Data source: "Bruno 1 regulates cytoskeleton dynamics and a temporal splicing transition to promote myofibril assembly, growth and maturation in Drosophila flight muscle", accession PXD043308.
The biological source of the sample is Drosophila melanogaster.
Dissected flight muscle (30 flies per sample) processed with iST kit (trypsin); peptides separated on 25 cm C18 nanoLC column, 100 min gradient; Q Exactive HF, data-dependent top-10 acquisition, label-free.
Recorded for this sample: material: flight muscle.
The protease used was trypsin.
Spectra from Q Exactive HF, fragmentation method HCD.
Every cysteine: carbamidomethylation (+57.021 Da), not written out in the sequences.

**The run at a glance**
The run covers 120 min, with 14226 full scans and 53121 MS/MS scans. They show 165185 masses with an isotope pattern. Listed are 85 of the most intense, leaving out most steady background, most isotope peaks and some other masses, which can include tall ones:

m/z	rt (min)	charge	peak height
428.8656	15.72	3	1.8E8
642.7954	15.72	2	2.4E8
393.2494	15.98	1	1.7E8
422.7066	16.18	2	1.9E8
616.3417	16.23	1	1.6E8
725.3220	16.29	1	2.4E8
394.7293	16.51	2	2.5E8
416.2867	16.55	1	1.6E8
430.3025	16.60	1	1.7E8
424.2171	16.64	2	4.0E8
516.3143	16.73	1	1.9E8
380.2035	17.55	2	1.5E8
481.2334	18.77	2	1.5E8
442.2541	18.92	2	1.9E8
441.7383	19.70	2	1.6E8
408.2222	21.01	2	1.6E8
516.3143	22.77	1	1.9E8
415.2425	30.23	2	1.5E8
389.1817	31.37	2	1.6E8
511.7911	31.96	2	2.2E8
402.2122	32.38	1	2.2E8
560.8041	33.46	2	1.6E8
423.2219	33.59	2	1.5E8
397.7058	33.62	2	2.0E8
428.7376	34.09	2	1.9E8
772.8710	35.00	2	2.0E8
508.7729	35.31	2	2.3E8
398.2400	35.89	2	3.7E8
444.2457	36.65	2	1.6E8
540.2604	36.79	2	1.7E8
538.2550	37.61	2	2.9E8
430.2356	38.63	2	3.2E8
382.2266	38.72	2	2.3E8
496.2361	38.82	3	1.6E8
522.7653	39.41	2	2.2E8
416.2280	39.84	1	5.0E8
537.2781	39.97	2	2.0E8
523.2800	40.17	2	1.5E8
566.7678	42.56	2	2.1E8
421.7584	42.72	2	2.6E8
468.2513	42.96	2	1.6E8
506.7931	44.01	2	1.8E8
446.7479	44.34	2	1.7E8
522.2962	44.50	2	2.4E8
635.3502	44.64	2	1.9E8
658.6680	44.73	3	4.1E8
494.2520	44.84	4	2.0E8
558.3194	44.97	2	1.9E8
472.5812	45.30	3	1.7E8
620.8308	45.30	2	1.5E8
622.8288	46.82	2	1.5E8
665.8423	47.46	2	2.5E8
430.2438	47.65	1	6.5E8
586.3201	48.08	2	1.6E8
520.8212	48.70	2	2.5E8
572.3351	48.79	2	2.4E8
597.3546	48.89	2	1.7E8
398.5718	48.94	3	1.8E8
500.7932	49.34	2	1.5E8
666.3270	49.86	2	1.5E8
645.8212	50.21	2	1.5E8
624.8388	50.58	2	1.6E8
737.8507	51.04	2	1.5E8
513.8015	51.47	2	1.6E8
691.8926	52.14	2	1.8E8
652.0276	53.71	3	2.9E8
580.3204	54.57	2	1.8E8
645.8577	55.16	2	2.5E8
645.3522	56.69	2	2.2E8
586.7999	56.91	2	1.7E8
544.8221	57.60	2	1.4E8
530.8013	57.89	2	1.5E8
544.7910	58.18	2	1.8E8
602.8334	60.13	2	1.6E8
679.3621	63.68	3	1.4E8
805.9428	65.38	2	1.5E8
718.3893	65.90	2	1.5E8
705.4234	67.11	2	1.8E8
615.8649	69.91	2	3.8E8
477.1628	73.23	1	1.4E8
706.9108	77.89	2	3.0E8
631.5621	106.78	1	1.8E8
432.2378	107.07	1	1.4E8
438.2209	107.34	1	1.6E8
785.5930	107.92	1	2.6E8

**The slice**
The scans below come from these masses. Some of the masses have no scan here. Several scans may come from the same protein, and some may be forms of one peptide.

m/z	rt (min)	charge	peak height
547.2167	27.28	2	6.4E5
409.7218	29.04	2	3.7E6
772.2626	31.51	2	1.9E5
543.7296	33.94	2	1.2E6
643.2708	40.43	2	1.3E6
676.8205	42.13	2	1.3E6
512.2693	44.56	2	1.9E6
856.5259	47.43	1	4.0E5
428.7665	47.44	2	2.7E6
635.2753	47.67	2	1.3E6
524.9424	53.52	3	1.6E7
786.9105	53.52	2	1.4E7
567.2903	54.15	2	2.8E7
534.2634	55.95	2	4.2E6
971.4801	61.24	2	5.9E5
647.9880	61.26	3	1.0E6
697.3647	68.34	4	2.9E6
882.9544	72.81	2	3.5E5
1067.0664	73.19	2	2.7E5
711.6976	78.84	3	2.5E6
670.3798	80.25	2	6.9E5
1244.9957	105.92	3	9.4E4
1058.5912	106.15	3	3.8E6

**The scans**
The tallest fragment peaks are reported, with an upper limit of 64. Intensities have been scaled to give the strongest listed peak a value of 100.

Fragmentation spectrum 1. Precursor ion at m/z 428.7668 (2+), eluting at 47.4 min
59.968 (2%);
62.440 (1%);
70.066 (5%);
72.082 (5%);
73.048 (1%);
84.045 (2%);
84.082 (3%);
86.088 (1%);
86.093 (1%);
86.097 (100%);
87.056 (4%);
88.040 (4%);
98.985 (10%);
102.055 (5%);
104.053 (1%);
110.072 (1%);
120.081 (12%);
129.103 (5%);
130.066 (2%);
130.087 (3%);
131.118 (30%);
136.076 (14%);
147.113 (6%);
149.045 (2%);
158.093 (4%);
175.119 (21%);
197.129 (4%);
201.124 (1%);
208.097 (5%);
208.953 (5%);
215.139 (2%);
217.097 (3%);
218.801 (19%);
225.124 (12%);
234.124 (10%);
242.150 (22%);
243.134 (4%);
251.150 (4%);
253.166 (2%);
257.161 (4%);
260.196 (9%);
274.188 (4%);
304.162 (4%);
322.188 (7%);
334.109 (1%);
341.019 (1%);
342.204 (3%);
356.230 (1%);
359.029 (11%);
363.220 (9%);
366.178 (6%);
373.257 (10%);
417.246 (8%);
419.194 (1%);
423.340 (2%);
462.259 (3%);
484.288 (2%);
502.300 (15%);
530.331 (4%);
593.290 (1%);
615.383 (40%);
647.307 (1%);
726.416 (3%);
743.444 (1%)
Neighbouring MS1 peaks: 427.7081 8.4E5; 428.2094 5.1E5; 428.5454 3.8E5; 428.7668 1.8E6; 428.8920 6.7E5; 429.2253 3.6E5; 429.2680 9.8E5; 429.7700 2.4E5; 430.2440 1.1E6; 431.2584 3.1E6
Peptide: LQLEVVR 0.99
Source protein: Tropomyosin-1, isoforms 9A/A/B (Tm1, P06754)
Ions assigned: 72.082 = immonium V, 84.045 = immonium E-18, 86.097 = immonium L/I, 102.055 = immonium E, 158.093 = y1-17, 175.119 = y1, 215.139 = int LE-28, 225.124 = b2-17, 242.150 = b2, 243.134 = int LE, 257.161 = y2-17, 274.188 = y2, 342.204 = int LEV, 356.230 = y3-17, 363.220 = y6-18(2+), 373.257 = y3, 484.288 = y4-18, 502.300 = y4, 615.383 = y5, 726.416 = y6-17, 743.444 = y6

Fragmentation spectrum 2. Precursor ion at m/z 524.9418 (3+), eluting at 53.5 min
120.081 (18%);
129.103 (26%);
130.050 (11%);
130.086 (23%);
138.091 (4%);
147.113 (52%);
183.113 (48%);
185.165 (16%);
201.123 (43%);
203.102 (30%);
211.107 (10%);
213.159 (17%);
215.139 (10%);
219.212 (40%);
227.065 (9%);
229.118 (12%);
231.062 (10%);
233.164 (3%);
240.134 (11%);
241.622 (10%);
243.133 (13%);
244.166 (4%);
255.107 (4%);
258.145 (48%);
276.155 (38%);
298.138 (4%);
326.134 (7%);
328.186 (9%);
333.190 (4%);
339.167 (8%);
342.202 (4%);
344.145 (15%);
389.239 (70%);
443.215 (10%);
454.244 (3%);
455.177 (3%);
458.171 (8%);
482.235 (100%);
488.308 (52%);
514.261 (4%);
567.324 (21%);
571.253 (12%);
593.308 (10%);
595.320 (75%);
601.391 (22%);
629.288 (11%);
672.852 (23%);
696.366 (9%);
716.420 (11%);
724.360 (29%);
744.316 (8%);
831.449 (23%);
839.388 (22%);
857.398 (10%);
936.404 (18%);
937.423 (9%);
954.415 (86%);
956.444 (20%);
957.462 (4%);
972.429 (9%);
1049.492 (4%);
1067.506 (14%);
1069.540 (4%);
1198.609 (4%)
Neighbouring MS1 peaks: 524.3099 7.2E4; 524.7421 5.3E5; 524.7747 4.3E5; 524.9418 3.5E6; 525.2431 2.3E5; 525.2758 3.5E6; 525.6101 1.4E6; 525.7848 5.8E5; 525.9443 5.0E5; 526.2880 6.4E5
Peptide: EVDRLEDDLVLEK 0.98
Source protein: Tropomyosin-1, isoforms 9A/A/B (Tm1, P06754)
Ions assigned: 129.103 = y1-18, 130.086 = y1-17, 147.113 = y1, 185.165 = int LV-28, 201.123 = a2, 211.107 = b2-18, 213.159 = int LV, 215.139 = int LE-28, 229.118 = b2, 231.062 = int DD, 241.622 = b4-18(2+), 243.133 = int LE, 258.145 = y2-18, 276.155 = y2, 326.134 = b3-18, 328.186 = int DLV, 342.202 = int VLE, 344.145 = b3, 389.239 = y3, 443.215 = int DDLV, 482.235 = b4-18, 488.308 = y4, 514.261 = int DRLE, 595.320 = b5-18, 601.391 = y5, 672.852 = y11(2+), 716.420 = y6, 724.360 = b6-18, 831.449 = y7, 839.388 = b7-18, 857.398 = b7, 954.415 = b8-18, 972.429 = b8, 1067.506 = b9-18

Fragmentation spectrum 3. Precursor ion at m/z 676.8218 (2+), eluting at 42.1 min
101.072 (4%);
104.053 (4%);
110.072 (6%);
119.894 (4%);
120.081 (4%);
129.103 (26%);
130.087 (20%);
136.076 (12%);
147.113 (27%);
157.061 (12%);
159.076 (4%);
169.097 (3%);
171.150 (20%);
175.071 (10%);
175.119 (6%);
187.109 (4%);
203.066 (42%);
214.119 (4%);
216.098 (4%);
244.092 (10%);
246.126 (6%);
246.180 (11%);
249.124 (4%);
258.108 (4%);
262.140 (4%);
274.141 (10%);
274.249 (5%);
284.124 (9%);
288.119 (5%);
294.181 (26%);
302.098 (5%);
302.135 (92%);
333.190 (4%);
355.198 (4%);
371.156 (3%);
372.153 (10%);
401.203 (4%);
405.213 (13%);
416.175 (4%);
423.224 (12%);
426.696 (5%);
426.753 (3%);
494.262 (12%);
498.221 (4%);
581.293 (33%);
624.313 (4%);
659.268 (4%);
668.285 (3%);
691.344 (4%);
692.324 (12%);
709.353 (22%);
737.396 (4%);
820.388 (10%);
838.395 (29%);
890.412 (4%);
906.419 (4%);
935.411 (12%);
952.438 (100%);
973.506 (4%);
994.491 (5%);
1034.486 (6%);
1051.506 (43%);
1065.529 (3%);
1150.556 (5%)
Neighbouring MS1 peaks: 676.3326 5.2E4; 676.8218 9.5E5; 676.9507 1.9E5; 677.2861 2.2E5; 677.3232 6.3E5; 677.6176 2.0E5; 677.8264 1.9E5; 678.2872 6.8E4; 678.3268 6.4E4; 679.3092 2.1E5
Peptide: SDVVNEQSAEFK 0.99
Source protein: Protein odr-4 homolog (CG10616, Q9VTX8)
Ions assigned: 101.072 = immonium Q, 120.081 = immonium F, 129.103 = y1-18, 130.087 = y1-17, 147.113 = y1, 159.076 = int SA, 175.071 = a2, 203.066 = b2, 214.119 = int VN, 216.098 = int QS, 244.092 = int NE, 258.108 = int EQ, 274.141 = a3, 284.124 = b3-18, 288.119 = int SAE, 294.181 = y2, 302.135 = b3, 372.153 = int NEQ, 401.203 = b4, 405.213 = y3-18, 416.175 = int EQSA, 423.224 = y3, 494.262 = y4, 498.221 = b5-17, 581.293 = y5, 691.344 = y6-18, 692.324 = y6-17, 709.353 = y6, 820.388 = y7-18, 838.395 = y7, 935.411 = y8-17, 952.438 = y8, 1034.486 = y9-17, 1051.506 = y9

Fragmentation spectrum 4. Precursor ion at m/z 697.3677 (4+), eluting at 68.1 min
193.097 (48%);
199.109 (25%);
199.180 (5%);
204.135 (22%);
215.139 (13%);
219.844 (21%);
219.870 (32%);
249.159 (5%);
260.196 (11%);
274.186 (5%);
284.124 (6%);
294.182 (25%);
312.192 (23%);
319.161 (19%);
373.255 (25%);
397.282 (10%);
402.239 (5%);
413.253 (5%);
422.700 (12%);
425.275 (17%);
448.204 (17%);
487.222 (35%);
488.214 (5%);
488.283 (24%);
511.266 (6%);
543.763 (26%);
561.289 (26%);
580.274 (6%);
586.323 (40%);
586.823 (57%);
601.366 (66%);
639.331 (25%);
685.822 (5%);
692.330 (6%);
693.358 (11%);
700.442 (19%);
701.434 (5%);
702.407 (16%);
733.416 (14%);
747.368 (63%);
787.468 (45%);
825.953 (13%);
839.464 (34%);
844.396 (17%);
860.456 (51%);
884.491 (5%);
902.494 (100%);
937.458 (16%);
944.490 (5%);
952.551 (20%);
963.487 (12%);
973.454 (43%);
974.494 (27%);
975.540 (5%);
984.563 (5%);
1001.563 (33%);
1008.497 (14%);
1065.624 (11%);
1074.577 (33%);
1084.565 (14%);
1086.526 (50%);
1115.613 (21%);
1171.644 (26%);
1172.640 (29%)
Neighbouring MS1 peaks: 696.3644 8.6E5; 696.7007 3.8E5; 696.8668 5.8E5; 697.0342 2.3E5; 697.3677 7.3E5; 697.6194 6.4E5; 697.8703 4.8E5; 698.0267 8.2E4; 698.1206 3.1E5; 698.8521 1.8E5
Peptide: IM[Oxidation]IHQPSGGAQGQATDILIHAEEIIK 0.90
Source protein: ATP-dependent Clp protease proteolytic subunit (ClpP, Q9VKY3)
Ions assigned: 260.196 = y2, 511.266 = b4, 639.331 = b5, 702.407 = y6, 733.416 = y13(2+), 747.368 = b15(2+), 825.953 = y15(2+), 839.464 = y7, 937.458 = b9, 944.490 = b10-64, 952.551 = y8, 974.494 = b19(2+), 1008.497 = b10, 1065.624 = y9, 1074.577 = y21(2+)

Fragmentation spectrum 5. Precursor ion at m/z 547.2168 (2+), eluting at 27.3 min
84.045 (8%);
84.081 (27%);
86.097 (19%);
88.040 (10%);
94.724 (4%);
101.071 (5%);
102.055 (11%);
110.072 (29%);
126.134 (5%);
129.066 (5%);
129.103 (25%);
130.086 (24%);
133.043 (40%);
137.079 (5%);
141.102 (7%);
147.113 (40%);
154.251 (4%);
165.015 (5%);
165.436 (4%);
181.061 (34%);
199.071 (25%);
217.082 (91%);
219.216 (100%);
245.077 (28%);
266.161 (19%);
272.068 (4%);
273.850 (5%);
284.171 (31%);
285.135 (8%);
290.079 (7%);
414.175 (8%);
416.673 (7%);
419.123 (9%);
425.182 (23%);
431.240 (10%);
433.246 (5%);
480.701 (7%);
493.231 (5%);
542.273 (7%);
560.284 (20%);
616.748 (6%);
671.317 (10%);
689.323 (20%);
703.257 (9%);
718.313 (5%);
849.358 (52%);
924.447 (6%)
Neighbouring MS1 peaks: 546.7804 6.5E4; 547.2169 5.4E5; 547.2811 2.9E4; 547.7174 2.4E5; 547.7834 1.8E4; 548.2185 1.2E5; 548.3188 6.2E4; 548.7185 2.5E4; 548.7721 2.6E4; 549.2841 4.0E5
Peptide: DECEEFHK 0.99
Source protein: Tropomyosin-1, isoforms 9A/A/B (Tm1, P06754)
Ions assigned: 84.045 = immonium E-18, 84.081 = immonium K-17, 88.040 = a1, 102.055 = immonium E, 110.072 = immonium H, 129.103 = y1-18, 130.086 = y1-17, 133.043 = immonium C(cam), 147.113 = y1, 217.082 = a2, 245.077 = b2, 266.161 = y2-18, 272.068 = int EC-18, 284.171 = y2, 285.135 = int FH, 290.079 = int EC, 414.175 = int EFH, 416.673 = y6-17(2+), 419.123 = int ECE, 425.182 = y6(2+), 431.240 = y3, 480.701 = y7-18(2+), 542.273 = y4-18, 560.284 = y4, 671.317 = y5-18, 689.323 = y5, 849.358 = y6

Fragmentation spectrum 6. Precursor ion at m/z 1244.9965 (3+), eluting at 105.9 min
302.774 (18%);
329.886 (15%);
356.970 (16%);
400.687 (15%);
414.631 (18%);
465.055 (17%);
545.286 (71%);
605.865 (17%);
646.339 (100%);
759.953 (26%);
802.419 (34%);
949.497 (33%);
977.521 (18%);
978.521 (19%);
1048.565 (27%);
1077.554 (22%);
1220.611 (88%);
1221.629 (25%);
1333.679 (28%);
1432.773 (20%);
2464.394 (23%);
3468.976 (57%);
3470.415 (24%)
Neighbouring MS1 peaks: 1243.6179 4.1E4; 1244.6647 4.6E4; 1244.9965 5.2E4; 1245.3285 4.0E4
Peptide: EVFQPHEPIGPPVALDLLFAQVLGDVFGVTPCLR via the M+2 peak 0.85
Source protein: Myosin 10A, isoform D (Myo10A, Q0KHU0)
Ions assigned: 545.286 = y4, 646.339 = y5, 802.419 = y7, 949.497 = y8, 1048.565 = y9, 1077.554 = b9, 1220.611 = y11, 1333.679 = y12, 1432.773 = y13

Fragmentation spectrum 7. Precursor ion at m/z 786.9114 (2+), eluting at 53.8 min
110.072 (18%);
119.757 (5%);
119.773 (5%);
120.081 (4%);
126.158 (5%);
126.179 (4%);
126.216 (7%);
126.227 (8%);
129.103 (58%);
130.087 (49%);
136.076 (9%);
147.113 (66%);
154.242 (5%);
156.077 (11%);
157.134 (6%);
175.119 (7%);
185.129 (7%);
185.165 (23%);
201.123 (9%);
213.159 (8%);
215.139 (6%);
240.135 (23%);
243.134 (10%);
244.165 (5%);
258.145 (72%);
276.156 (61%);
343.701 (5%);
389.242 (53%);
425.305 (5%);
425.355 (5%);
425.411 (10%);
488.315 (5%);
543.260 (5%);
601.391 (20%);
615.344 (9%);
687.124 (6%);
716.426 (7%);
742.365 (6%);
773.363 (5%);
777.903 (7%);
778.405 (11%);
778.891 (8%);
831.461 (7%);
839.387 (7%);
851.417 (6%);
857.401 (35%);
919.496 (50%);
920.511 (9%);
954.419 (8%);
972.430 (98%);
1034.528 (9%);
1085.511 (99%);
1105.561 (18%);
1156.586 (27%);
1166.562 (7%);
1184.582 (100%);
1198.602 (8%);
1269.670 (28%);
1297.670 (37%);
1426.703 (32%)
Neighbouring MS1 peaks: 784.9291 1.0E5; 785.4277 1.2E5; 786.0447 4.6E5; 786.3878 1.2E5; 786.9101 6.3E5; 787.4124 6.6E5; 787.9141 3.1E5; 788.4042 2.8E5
The same neutral mass as scan 2, in a different charge state and at about the same time. Shared peaks include scan 2's b8, y1, y2, y3, y4, y5, y6 and y7.
Peptide: EVDRLEDDLVLEK 0.99
Source protein: Tropomyosin-1, isoforms 9A/A/B (Tm1, P06754)
Ions assigned: 129.103 = y1-18, 130.087 = y1-17, 147.113 = y1, 185.165 = int LV-28, 201.123 = a2, 213.159 = int LV, 215.139 = int LE-28, 243.134 = int LE, 258.145 = y2-18, 276.156 = y2, 389.242 = y3, 488.315 = y4, 543.260 = b9(2+), 601.391 = y5, 615.344 = y10(2+), 716.426 = y6, 742.365 = b6, 777.903 = parent-18(2+), 778.405 = parent-17(2+), 831.461 = y7, 839.387 = b7-18, 857.401 = b7, 954.419 = b8-18, 972.430 = b8, 1085.511 = b9, 1156.586 = a10, 1166.562 = b10-18, 1184.582 = b10, 1269.670 = a11, 1297.670 = b11, 1426.703 = b12

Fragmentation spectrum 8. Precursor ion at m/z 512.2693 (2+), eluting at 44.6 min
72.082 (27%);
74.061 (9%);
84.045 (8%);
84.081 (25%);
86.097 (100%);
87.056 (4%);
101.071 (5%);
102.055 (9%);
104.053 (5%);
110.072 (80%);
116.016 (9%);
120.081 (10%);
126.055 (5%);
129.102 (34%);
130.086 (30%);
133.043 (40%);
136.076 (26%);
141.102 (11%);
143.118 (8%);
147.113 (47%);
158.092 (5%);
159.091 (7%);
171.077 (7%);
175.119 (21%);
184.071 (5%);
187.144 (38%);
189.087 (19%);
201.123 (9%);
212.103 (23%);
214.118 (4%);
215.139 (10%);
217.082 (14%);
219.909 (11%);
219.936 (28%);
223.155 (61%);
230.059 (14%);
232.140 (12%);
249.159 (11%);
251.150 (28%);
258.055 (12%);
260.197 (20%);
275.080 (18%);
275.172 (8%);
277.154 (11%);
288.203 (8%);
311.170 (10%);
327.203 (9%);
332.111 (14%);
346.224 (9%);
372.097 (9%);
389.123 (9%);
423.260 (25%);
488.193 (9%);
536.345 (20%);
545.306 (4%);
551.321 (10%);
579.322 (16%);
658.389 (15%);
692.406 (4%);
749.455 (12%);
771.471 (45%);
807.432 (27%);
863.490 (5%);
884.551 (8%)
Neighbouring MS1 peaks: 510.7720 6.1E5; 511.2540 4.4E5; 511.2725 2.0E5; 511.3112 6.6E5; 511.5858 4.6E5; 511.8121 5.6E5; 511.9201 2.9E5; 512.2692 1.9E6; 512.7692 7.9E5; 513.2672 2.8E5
Peptide: CNNVLYIK 0.99
Source protein: Small nuclear ribonucleoprotein F (SmF, Q24297)
Ions assigned: 72.082 = immonium V, 84.081 = immonium K-17, 86.097 = immonium L/I, 87.056 = immonium N, 129.102 = y1-18, 130.086 = y1-17, 133.043 = a1, 136.076 = immonium Y, 147.113 = y1, 258.055 = b2-17, 260.197 = y2, 275.080 = b2, 327.203 = int NVL, 372.097 = b3-17, 389.123 = b3, 423.260 = y3, 488.193 = b4, 536.345 = y4, 749.455 = y6, 863.490 = y7

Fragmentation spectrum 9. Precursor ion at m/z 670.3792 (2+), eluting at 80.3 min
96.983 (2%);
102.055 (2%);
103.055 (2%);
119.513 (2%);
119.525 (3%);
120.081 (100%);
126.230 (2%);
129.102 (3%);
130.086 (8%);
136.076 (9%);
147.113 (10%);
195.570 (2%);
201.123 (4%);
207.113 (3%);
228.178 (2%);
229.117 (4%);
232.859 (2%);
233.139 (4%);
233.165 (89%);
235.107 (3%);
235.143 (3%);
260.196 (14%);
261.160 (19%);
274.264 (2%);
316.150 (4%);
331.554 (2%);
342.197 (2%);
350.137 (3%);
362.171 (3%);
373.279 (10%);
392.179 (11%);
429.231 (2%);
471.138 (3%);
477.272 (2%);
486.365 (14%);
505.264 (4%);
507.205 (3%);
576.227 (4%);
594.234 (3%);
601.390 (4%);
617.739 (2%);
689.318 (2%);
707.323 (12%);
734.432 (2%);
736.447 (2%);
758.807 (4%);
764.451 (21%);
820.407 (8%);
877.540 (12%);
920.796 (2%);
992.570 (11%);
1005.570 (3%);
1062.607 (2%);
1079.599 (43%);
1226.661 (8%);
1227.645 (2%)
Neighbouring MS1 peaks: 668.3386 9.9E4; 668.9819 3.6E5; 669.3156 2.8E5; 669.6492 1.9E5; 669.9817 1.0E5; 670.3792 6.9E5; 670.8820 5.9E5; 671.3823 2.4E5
Peptide: LFSDIYDLLLK 0.99
Source protein: Protein odr-4 homolog (CG10616, Q9VTX8)
Ions assigned: 120.081 = immonium F, 129.102 = y1-18, 130.086 = y1-17, 136.076 = immonium Y, 147.113 = y1, 201.123 = int DI-28, 207.113 = int FS-28, 229.117 = int DI, 233.165 = a2, 235.107 = int FS, 260.196 = y2, 261.160 = b2, 316.150 = int SDI, 350.137 = int FSD, 373.279 = y3, 392.179 = int DIY, 486.365 = y4, 505.264 = int IYDL, 507.205 = int DIYD, 601.390 = y5, 764.451 = y6, 877.540 = y7, 992.570 = y8, 1079.599 = y9, 1226.661 = y10

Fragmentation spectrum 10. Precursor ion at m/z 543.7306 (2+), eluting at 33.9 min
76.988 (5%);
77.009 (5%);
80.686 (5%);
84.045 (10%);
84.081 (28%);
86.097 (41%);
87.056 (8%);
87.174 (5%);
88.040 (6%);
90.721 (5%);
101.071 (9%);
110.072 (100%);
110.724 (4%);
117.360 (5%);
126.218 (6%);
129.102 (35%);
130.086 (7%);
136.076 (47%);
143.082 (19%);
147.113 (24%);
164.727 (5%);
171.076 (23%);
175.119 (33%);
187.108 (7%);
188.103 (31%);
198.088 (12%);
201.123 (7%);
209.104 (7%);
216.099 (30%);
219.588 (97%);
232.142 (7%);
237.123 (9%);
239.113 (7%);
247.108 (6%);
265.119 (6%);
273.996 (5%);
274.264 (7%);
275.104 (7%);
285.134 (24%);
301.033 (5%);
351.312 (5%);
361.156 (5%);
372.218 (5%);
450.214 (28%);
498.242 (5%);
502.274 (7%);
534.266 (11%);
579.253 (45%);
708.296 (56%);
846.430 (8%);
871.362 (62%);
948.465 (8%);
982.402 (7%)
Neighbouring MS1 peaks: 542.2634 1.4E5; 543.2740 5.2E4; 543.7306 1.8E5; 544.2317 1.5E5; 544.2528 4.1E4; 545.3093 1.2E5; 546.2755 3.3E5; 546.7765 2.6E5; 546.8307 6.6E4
Peptide: NTYEEMSGR 0.99
Source protein: ATP-dependent Clp protease proteolytic subunit (ClpP, Q9VKY3)
Ions assigned: 84.045 = immonium E-18, 87.056 = a1, 136.076 = immonium Y, 175.119 = y1, 188.103 = a2, 198.088 = b2-18, 216.099 = b2, 232.142 = y2, 361.156 = b3-18, 450.214 = y4, 579.253 = y5, 708.296 = y6, 871.362 = y7

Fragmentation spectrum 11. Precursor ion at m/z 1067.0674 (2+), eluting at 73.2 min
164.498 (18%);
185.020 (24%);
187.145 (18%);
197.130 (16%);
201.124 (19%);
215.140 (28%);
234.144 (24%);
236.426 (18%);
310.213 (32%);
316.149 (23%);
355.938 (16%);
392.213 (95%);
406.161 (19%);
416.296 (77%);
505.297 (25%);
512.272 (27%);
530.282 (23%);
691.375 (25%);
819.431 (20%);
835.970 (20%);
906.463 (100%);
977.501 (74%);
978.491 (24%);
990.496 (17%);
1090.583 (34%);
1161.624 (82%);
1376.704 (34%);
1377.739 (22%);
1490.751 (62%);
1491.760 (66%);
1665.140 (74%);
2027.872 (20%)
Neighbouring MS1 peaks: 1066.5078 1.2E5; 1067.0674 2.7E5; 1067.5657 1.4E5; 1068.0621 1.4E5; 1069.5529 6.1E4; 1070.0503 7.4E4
Peptide: LTISDINSQALASQWLSASK 0.99
Source protein: Protein odr-4 homolog (CG10616, Q9VTX8)
Ions assigned: 187.145 = a2, 197.130 = b2-18, 201.124 = int IS, 215.140 = b2, 234.144 = y2, 310.213 = b3-18, 316.149 = int ISD, 392.213 = y4, 505.297 = y5, 512.272 = b5-18, 530.282 = b5, 691.375 = y6, 819.431 = y7, 906.463 = y8, 977.501 = y9, 1090.583 = y10, 1161.624 = y11, 1376.704 = y13, 1490.751 = y14, 1491.760 = y14 isotope

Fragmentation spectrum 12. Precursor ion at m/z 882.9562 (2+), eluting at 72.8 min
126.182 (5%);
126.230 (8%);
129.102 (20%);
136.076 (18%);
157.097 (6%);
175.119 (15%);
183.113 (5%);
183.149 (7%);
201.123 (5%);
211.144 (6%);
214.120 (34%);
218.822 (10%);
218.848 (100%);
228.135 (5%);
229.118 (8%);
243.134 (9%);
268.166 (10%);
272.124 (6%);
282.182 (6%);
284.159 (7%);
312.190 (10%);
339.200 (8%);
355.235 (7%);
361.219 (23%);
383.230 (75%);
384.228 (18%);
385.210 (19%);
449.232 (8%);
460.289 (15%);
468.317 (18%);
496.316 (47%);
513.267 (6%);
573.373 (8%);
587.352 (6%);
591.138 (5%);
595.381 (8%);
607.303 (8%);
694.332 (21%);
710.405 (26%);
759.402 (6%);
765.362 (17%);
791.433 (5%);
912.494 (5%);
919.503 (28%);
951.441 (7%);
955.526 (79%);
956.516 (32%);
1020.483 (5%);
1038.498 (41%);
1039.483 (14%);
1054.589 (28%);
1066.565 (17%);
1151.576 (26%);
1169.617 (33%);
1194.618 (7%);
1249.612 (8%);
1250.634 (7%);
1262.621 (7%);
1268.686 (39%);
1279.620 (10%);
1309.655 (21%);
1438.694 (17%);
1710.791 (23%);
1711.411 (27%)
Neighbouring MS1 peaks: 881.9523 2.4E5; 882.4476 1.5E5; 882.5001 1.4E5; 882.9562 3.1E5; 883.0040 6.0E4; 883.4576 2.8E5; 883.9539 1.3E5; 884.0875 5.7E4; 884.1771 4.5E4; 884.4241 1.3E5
Peptide: VNIEDQFQSMIVSVR 0.99
Source protein: Protein odr-4 homolog (CG10616, Q9VTX8)
Ions assigned: 175.119 = y1, 214.120 = b2, 361.219 = y3, 460.289 = y4, 573.373 = y5, 791.433 = y7, 919.503 = y8, 1066.565 = y9, 1194.618 = y10, 1309.655 = y11, 1438.694 = y12
Apparently also in the isolation window: LDVGVQLSWASGTSNTK, charge 2, m/z 881.95; its peaks: 229.118 = b2, 385.210 = b4, 449.232 = y4, 607.303 = y6, 694.332 = y7, 1151.576 = y11, 1279.620 = y12

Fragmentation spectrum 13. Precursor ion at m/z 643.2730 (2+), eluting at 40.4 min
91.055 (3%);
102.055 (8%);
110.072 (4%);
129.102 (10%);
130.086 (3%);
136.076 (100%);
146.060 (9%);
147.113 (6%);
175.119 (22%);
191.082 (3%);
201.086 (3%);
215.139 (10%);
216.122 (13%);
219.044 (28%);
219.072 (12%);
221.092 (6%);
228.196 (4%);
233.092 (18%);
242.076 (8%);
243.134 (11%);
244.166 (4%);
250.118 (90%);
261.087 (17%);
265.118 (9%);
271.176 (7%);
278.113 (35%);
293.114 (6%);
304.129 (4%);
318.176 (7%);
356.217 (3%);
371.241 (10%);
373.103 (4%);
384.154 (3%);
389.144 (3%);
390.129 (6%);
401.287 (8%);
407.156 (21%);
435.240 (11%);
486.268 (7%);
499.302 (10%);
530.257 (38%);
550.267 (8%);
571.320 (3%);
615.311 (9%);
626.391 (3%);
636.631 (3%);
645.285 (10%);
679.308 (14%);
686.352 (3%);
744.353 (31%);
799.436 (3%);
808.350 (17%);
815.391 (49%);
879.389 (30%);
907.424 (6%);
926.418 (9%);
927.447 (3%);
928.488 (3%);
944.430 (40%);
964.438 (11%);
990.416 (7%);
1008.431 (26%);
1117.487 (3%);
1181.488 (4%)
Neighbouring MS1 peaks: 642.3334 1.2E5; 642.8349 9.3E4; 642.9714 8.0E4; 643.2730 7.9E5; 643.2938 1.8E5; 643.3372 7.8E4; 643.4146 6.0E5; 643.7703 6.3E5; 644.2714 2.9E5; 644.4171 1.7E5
Peptide: NYEAEEDLM[Oxidation]R 0.99
Source protein: Crammer (cer, A1ZBK7)
Ions assigned: 102.055 = immonium E, 136.076 = immonium Y, 175.119 = y1, 201.086 = int EA, 250.118 = a2, 261.087 = b2-17, 265.118 = int YE-28, 278.113 = b2, 293.114 = int YE, 371.241 = y3-64, 389.144 = b3-18, 390.129 = b3-17, 407.156 = b3, 435.240 = y3, 486.268 = y4-64, 550.267 = y4, 615.311 = y5-64, 679.308 = y5, 744.353 = y6-64, 808.350 = y6, 815.391 = y7-64, 879.389 = y7, 944.430 = y8-64, 990.416 = y8-18, 1008.431 = y8

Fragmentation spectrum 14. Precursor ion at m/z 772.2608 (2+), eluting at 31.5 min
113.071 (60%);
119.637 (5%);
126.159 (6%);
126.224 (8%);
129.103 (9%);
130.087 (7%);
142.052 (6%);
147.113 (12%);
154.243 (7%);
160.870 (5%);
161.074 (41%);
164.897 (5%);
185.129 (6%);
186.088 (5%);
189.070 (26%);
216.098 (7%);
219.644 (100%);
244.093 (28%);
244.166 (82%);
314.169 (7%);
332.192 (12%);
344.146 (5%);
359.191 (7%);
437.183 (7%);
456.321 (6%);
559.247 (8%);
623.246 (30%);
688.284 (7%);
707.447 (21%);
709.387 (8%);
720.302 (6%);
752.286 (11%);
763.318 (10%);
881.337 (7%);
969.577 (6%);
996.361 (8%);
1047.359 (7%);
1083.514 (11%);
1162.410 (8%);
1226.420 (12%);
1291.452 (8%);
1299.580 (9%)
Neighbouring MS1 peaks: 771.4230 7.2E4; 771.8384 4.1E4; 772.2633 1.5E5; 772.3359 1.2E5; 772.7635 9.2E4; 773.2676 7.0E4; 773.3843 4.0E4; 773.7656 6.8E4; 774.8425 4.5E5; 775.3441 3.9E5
Peptide: GMEDDDEEGEM[Oxidation]RD 0.99
Source protein: Small nuclear ribonucleoprotein F (SmF, Q24297)
Ions assigned: 161.074 = a2, 189.070 = b2, 437.183 = y3, 559.247 = y5-64, 623.246 = y5, 752.286 = y6, 881.337 = y7, 996.361 = y8, 1162.410 = y10-64, 1226.420 = y10, 1291.452 = y11-64

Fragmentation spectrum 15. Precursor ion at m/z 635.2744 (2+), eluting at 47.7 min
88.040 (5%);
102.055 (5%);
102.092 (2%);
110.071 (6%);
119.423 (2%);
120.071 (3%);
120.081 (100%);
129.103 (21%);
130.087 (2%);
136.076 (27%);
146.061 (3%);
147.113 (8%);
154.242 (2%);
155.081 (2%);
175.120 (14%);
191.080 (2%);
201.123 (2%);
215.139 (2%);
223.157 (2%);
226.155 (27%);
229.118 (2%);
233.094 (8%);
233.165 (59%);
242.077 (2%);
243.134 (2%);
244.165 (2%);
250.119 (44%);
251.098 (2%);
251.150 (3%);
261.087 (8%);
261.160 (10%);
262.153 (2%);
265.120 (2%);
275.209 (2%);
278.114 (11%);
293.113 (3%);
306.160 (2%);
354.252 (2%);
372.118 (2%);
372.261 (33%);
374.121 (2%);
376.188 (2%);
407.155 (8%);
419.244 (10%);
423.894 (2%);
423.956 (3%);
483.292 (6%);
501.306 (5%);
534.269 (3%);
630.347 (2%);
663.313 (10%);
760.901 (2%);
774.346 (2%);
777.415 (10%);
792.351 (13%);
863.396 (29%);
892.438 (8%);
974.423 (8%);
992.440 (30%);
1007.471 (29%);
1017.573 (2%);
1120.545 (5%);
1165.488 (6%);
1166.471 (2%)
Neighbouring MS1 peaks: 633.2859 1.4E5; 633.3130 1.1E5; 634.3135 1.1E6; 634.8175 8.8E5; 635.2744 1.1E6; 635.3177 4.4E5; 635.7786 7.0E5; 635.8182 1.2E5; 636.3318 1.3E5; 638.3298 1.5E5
Relative to scan 13, this peptide measures about 16.00 Da lighter. Recurring here: that scan's b2, b3 and y1. Moved by the same mass: that scan's y3 to 419.244, y4 to 534.269, y5 to 663.313, y6 to 792.351, y7 to 863.396.
Peptide: NYEAEEDLMR 0.99
Source protein: Crammer (cer, A1ZBK7)
Ions assigned: 88.040 = immonium D, 102.055 = immonium E, 136.076 = immonium Y, 175.120 = y1, 250.119 = a2, 261.087 = b2-17, 278.114 = b2, 306.160 = y2, 374.121 = int EED, 407.155 = b3, 419.244 = y3, 534.269 = y4, 663.313 = y5, 774.346 = y6-18, 792.351 = y6, 863.396 = y7, 974.423 = y8-18, 992.440 = y8

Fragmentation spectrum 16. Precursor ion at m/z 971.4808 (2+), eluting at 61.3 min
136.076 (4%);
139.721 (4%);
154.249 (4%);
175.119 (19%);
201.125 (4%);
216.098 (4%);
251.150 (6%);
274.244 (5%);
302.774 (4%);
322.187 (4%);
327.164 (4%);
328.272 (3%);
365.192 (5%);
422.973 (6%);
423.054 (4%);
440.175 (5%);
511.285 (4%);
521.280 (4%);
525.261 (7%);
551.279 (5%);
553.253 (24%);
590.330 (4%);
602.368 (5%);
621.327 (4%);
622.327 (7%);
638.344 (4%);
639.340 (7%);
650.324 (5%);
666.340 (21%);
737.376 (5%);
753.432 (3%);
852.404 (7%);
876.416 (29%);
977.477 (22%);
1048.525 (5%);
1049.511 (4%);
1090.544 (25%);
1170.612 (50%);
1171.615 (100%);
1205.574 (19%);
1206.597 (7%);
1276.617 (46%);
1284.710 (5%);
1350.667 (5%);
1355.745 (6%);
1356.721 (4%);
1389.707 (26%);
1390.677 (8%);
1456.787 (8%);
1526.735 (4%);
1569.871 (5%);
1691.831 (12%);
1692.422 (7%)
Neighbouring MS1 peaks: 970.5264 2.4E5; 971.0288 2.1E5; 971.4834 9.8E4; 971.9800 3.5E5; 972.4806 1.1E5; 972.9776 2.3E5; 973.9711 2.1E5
Peptide: MGINHLADLTPEEFAQR 0.99
Source protein: Crammer (cer, A1ZBK7)
Ions assigned: 175.119 = y1, 251.150 = int HL, 322.187 = int HLA, 365.192 = int INH, 521.280 = y4, 525.261 = b10-17(2+), 553.253 = b5, 638.344 = a6, 650.324 = y5, 666.340 = b6, 737.376 = b7, 852.404 = b8, 876.416 = y7, 977.477 = y8, 1048.525 = b10-18, 1049.511 = b10-17, 1090.544 = y9, 1205.574 = y10, 1276.617 = y11, 1389.707 = y12, 1526.735 = y13

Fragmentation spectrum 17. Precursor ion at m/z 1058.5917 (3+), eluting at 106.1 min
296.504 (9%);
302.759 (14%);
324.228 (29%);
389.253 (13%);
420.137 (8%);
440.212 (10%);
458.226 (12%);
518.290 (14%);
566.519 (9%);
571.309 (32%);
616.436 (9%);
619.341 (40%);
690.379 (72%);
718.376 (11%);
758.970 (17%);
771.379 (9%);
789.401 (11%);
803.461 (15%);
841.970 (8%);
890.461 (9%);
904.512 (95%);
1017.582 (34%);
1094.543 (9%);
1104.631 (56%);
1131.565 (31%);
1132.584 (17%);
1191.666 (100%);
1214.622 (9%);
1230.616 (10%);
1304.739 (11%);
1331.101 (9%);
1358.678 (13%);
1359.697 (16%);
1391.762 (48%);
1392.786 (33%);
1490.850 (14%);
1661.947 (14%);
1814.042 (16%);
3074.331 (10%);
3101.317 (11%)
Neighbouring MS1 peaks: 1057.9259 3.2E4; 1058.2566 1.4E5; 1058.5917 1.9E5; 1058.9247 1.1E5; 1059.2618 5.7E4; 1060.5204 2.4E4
Peptide: no reliable match

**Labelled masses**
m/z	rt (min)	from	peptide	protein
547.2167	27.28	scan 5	DECEEFHK	Tm1
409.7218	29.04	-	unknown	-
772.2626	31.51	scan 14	GMEDDDEEGEM[Oxidation]RD	SmF
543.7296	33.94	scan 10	NTYEEMSGR	ClpP
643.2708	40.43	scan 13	NYEAEEDLM[Oxidation]R	cer
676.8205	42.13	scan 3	SDVVNEQSAEFK	CG10616
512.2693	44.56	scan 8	CNNVLYIK	SmF
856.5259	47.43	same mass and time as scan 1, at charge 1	LQLEVVR	Tm1
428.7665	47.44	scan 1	LQLEVVR	Tm1
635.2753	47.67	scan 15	NYEAEEDLMR	cer
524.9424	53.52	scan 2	EVDRLEDDLVLEK	Tm1
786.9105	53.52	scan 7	EVDRLEDDLVLEK	Tm1
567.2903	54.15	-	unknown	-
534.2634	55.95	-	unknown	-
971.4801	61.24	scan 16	MGINHLADLTPEEFAQR	cer
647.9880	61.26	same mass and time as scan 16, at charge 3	MGINHLADLTPEEFAQR	cer
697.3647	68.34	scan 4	IM[Oxidation]IHQPSGGAQGQATDILIHAEEIIK	ClpP
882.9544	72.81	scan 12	VNIEDQFQSMIVSVR	CG10616
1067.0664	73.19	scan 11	LTISDINSQALASQWLSASK	CG10616
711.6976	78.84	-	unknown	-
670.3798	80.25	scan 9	LFSDIYDLLLK	CG10616
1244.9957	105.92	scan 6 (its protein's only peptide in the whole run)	EVFQPHEPIGPPVALDLLFAQVLGDVFGVTPCLR via the M+2 peak	Myo10A (rests on one peptide)
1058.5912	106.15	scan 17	unknown	-

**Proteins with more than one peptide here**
- Scans 1, 2, 5 and 7: 3 peptides of Tropomyosin-1, isoforms 9A/A/B (Tm1, P06754). These scans cover residues 116-123, 125-131 and 306-318 of its 339 residues.
- Scans 3, 9, 11 and 12: 4 peptides of Protein odr-4 homolog (CG10616, Q9VTX8). These scans cover residues 61-80, 98-109, 114-124 and 202-216 of its 492 residues.
- Scans 4 and 10: 2 peptides of ATP-dependent Clp protease proteolytic subunit (ClpP, Q9VKY3). These scans cover residues 146-171 and 186-194 of its 253 residues.
- Scans 8 and 14: 2 peptides of Small nuclear ribonucleoprotein F (SmF, Q24297). These scans cover residues 68-88 of its 88 residues.
- Scans 13, 15 and 16: 2 peptides of Crammer (cer, A1ZBK7). These scans cover residues 19-28 and 55-71 of its 79 residues.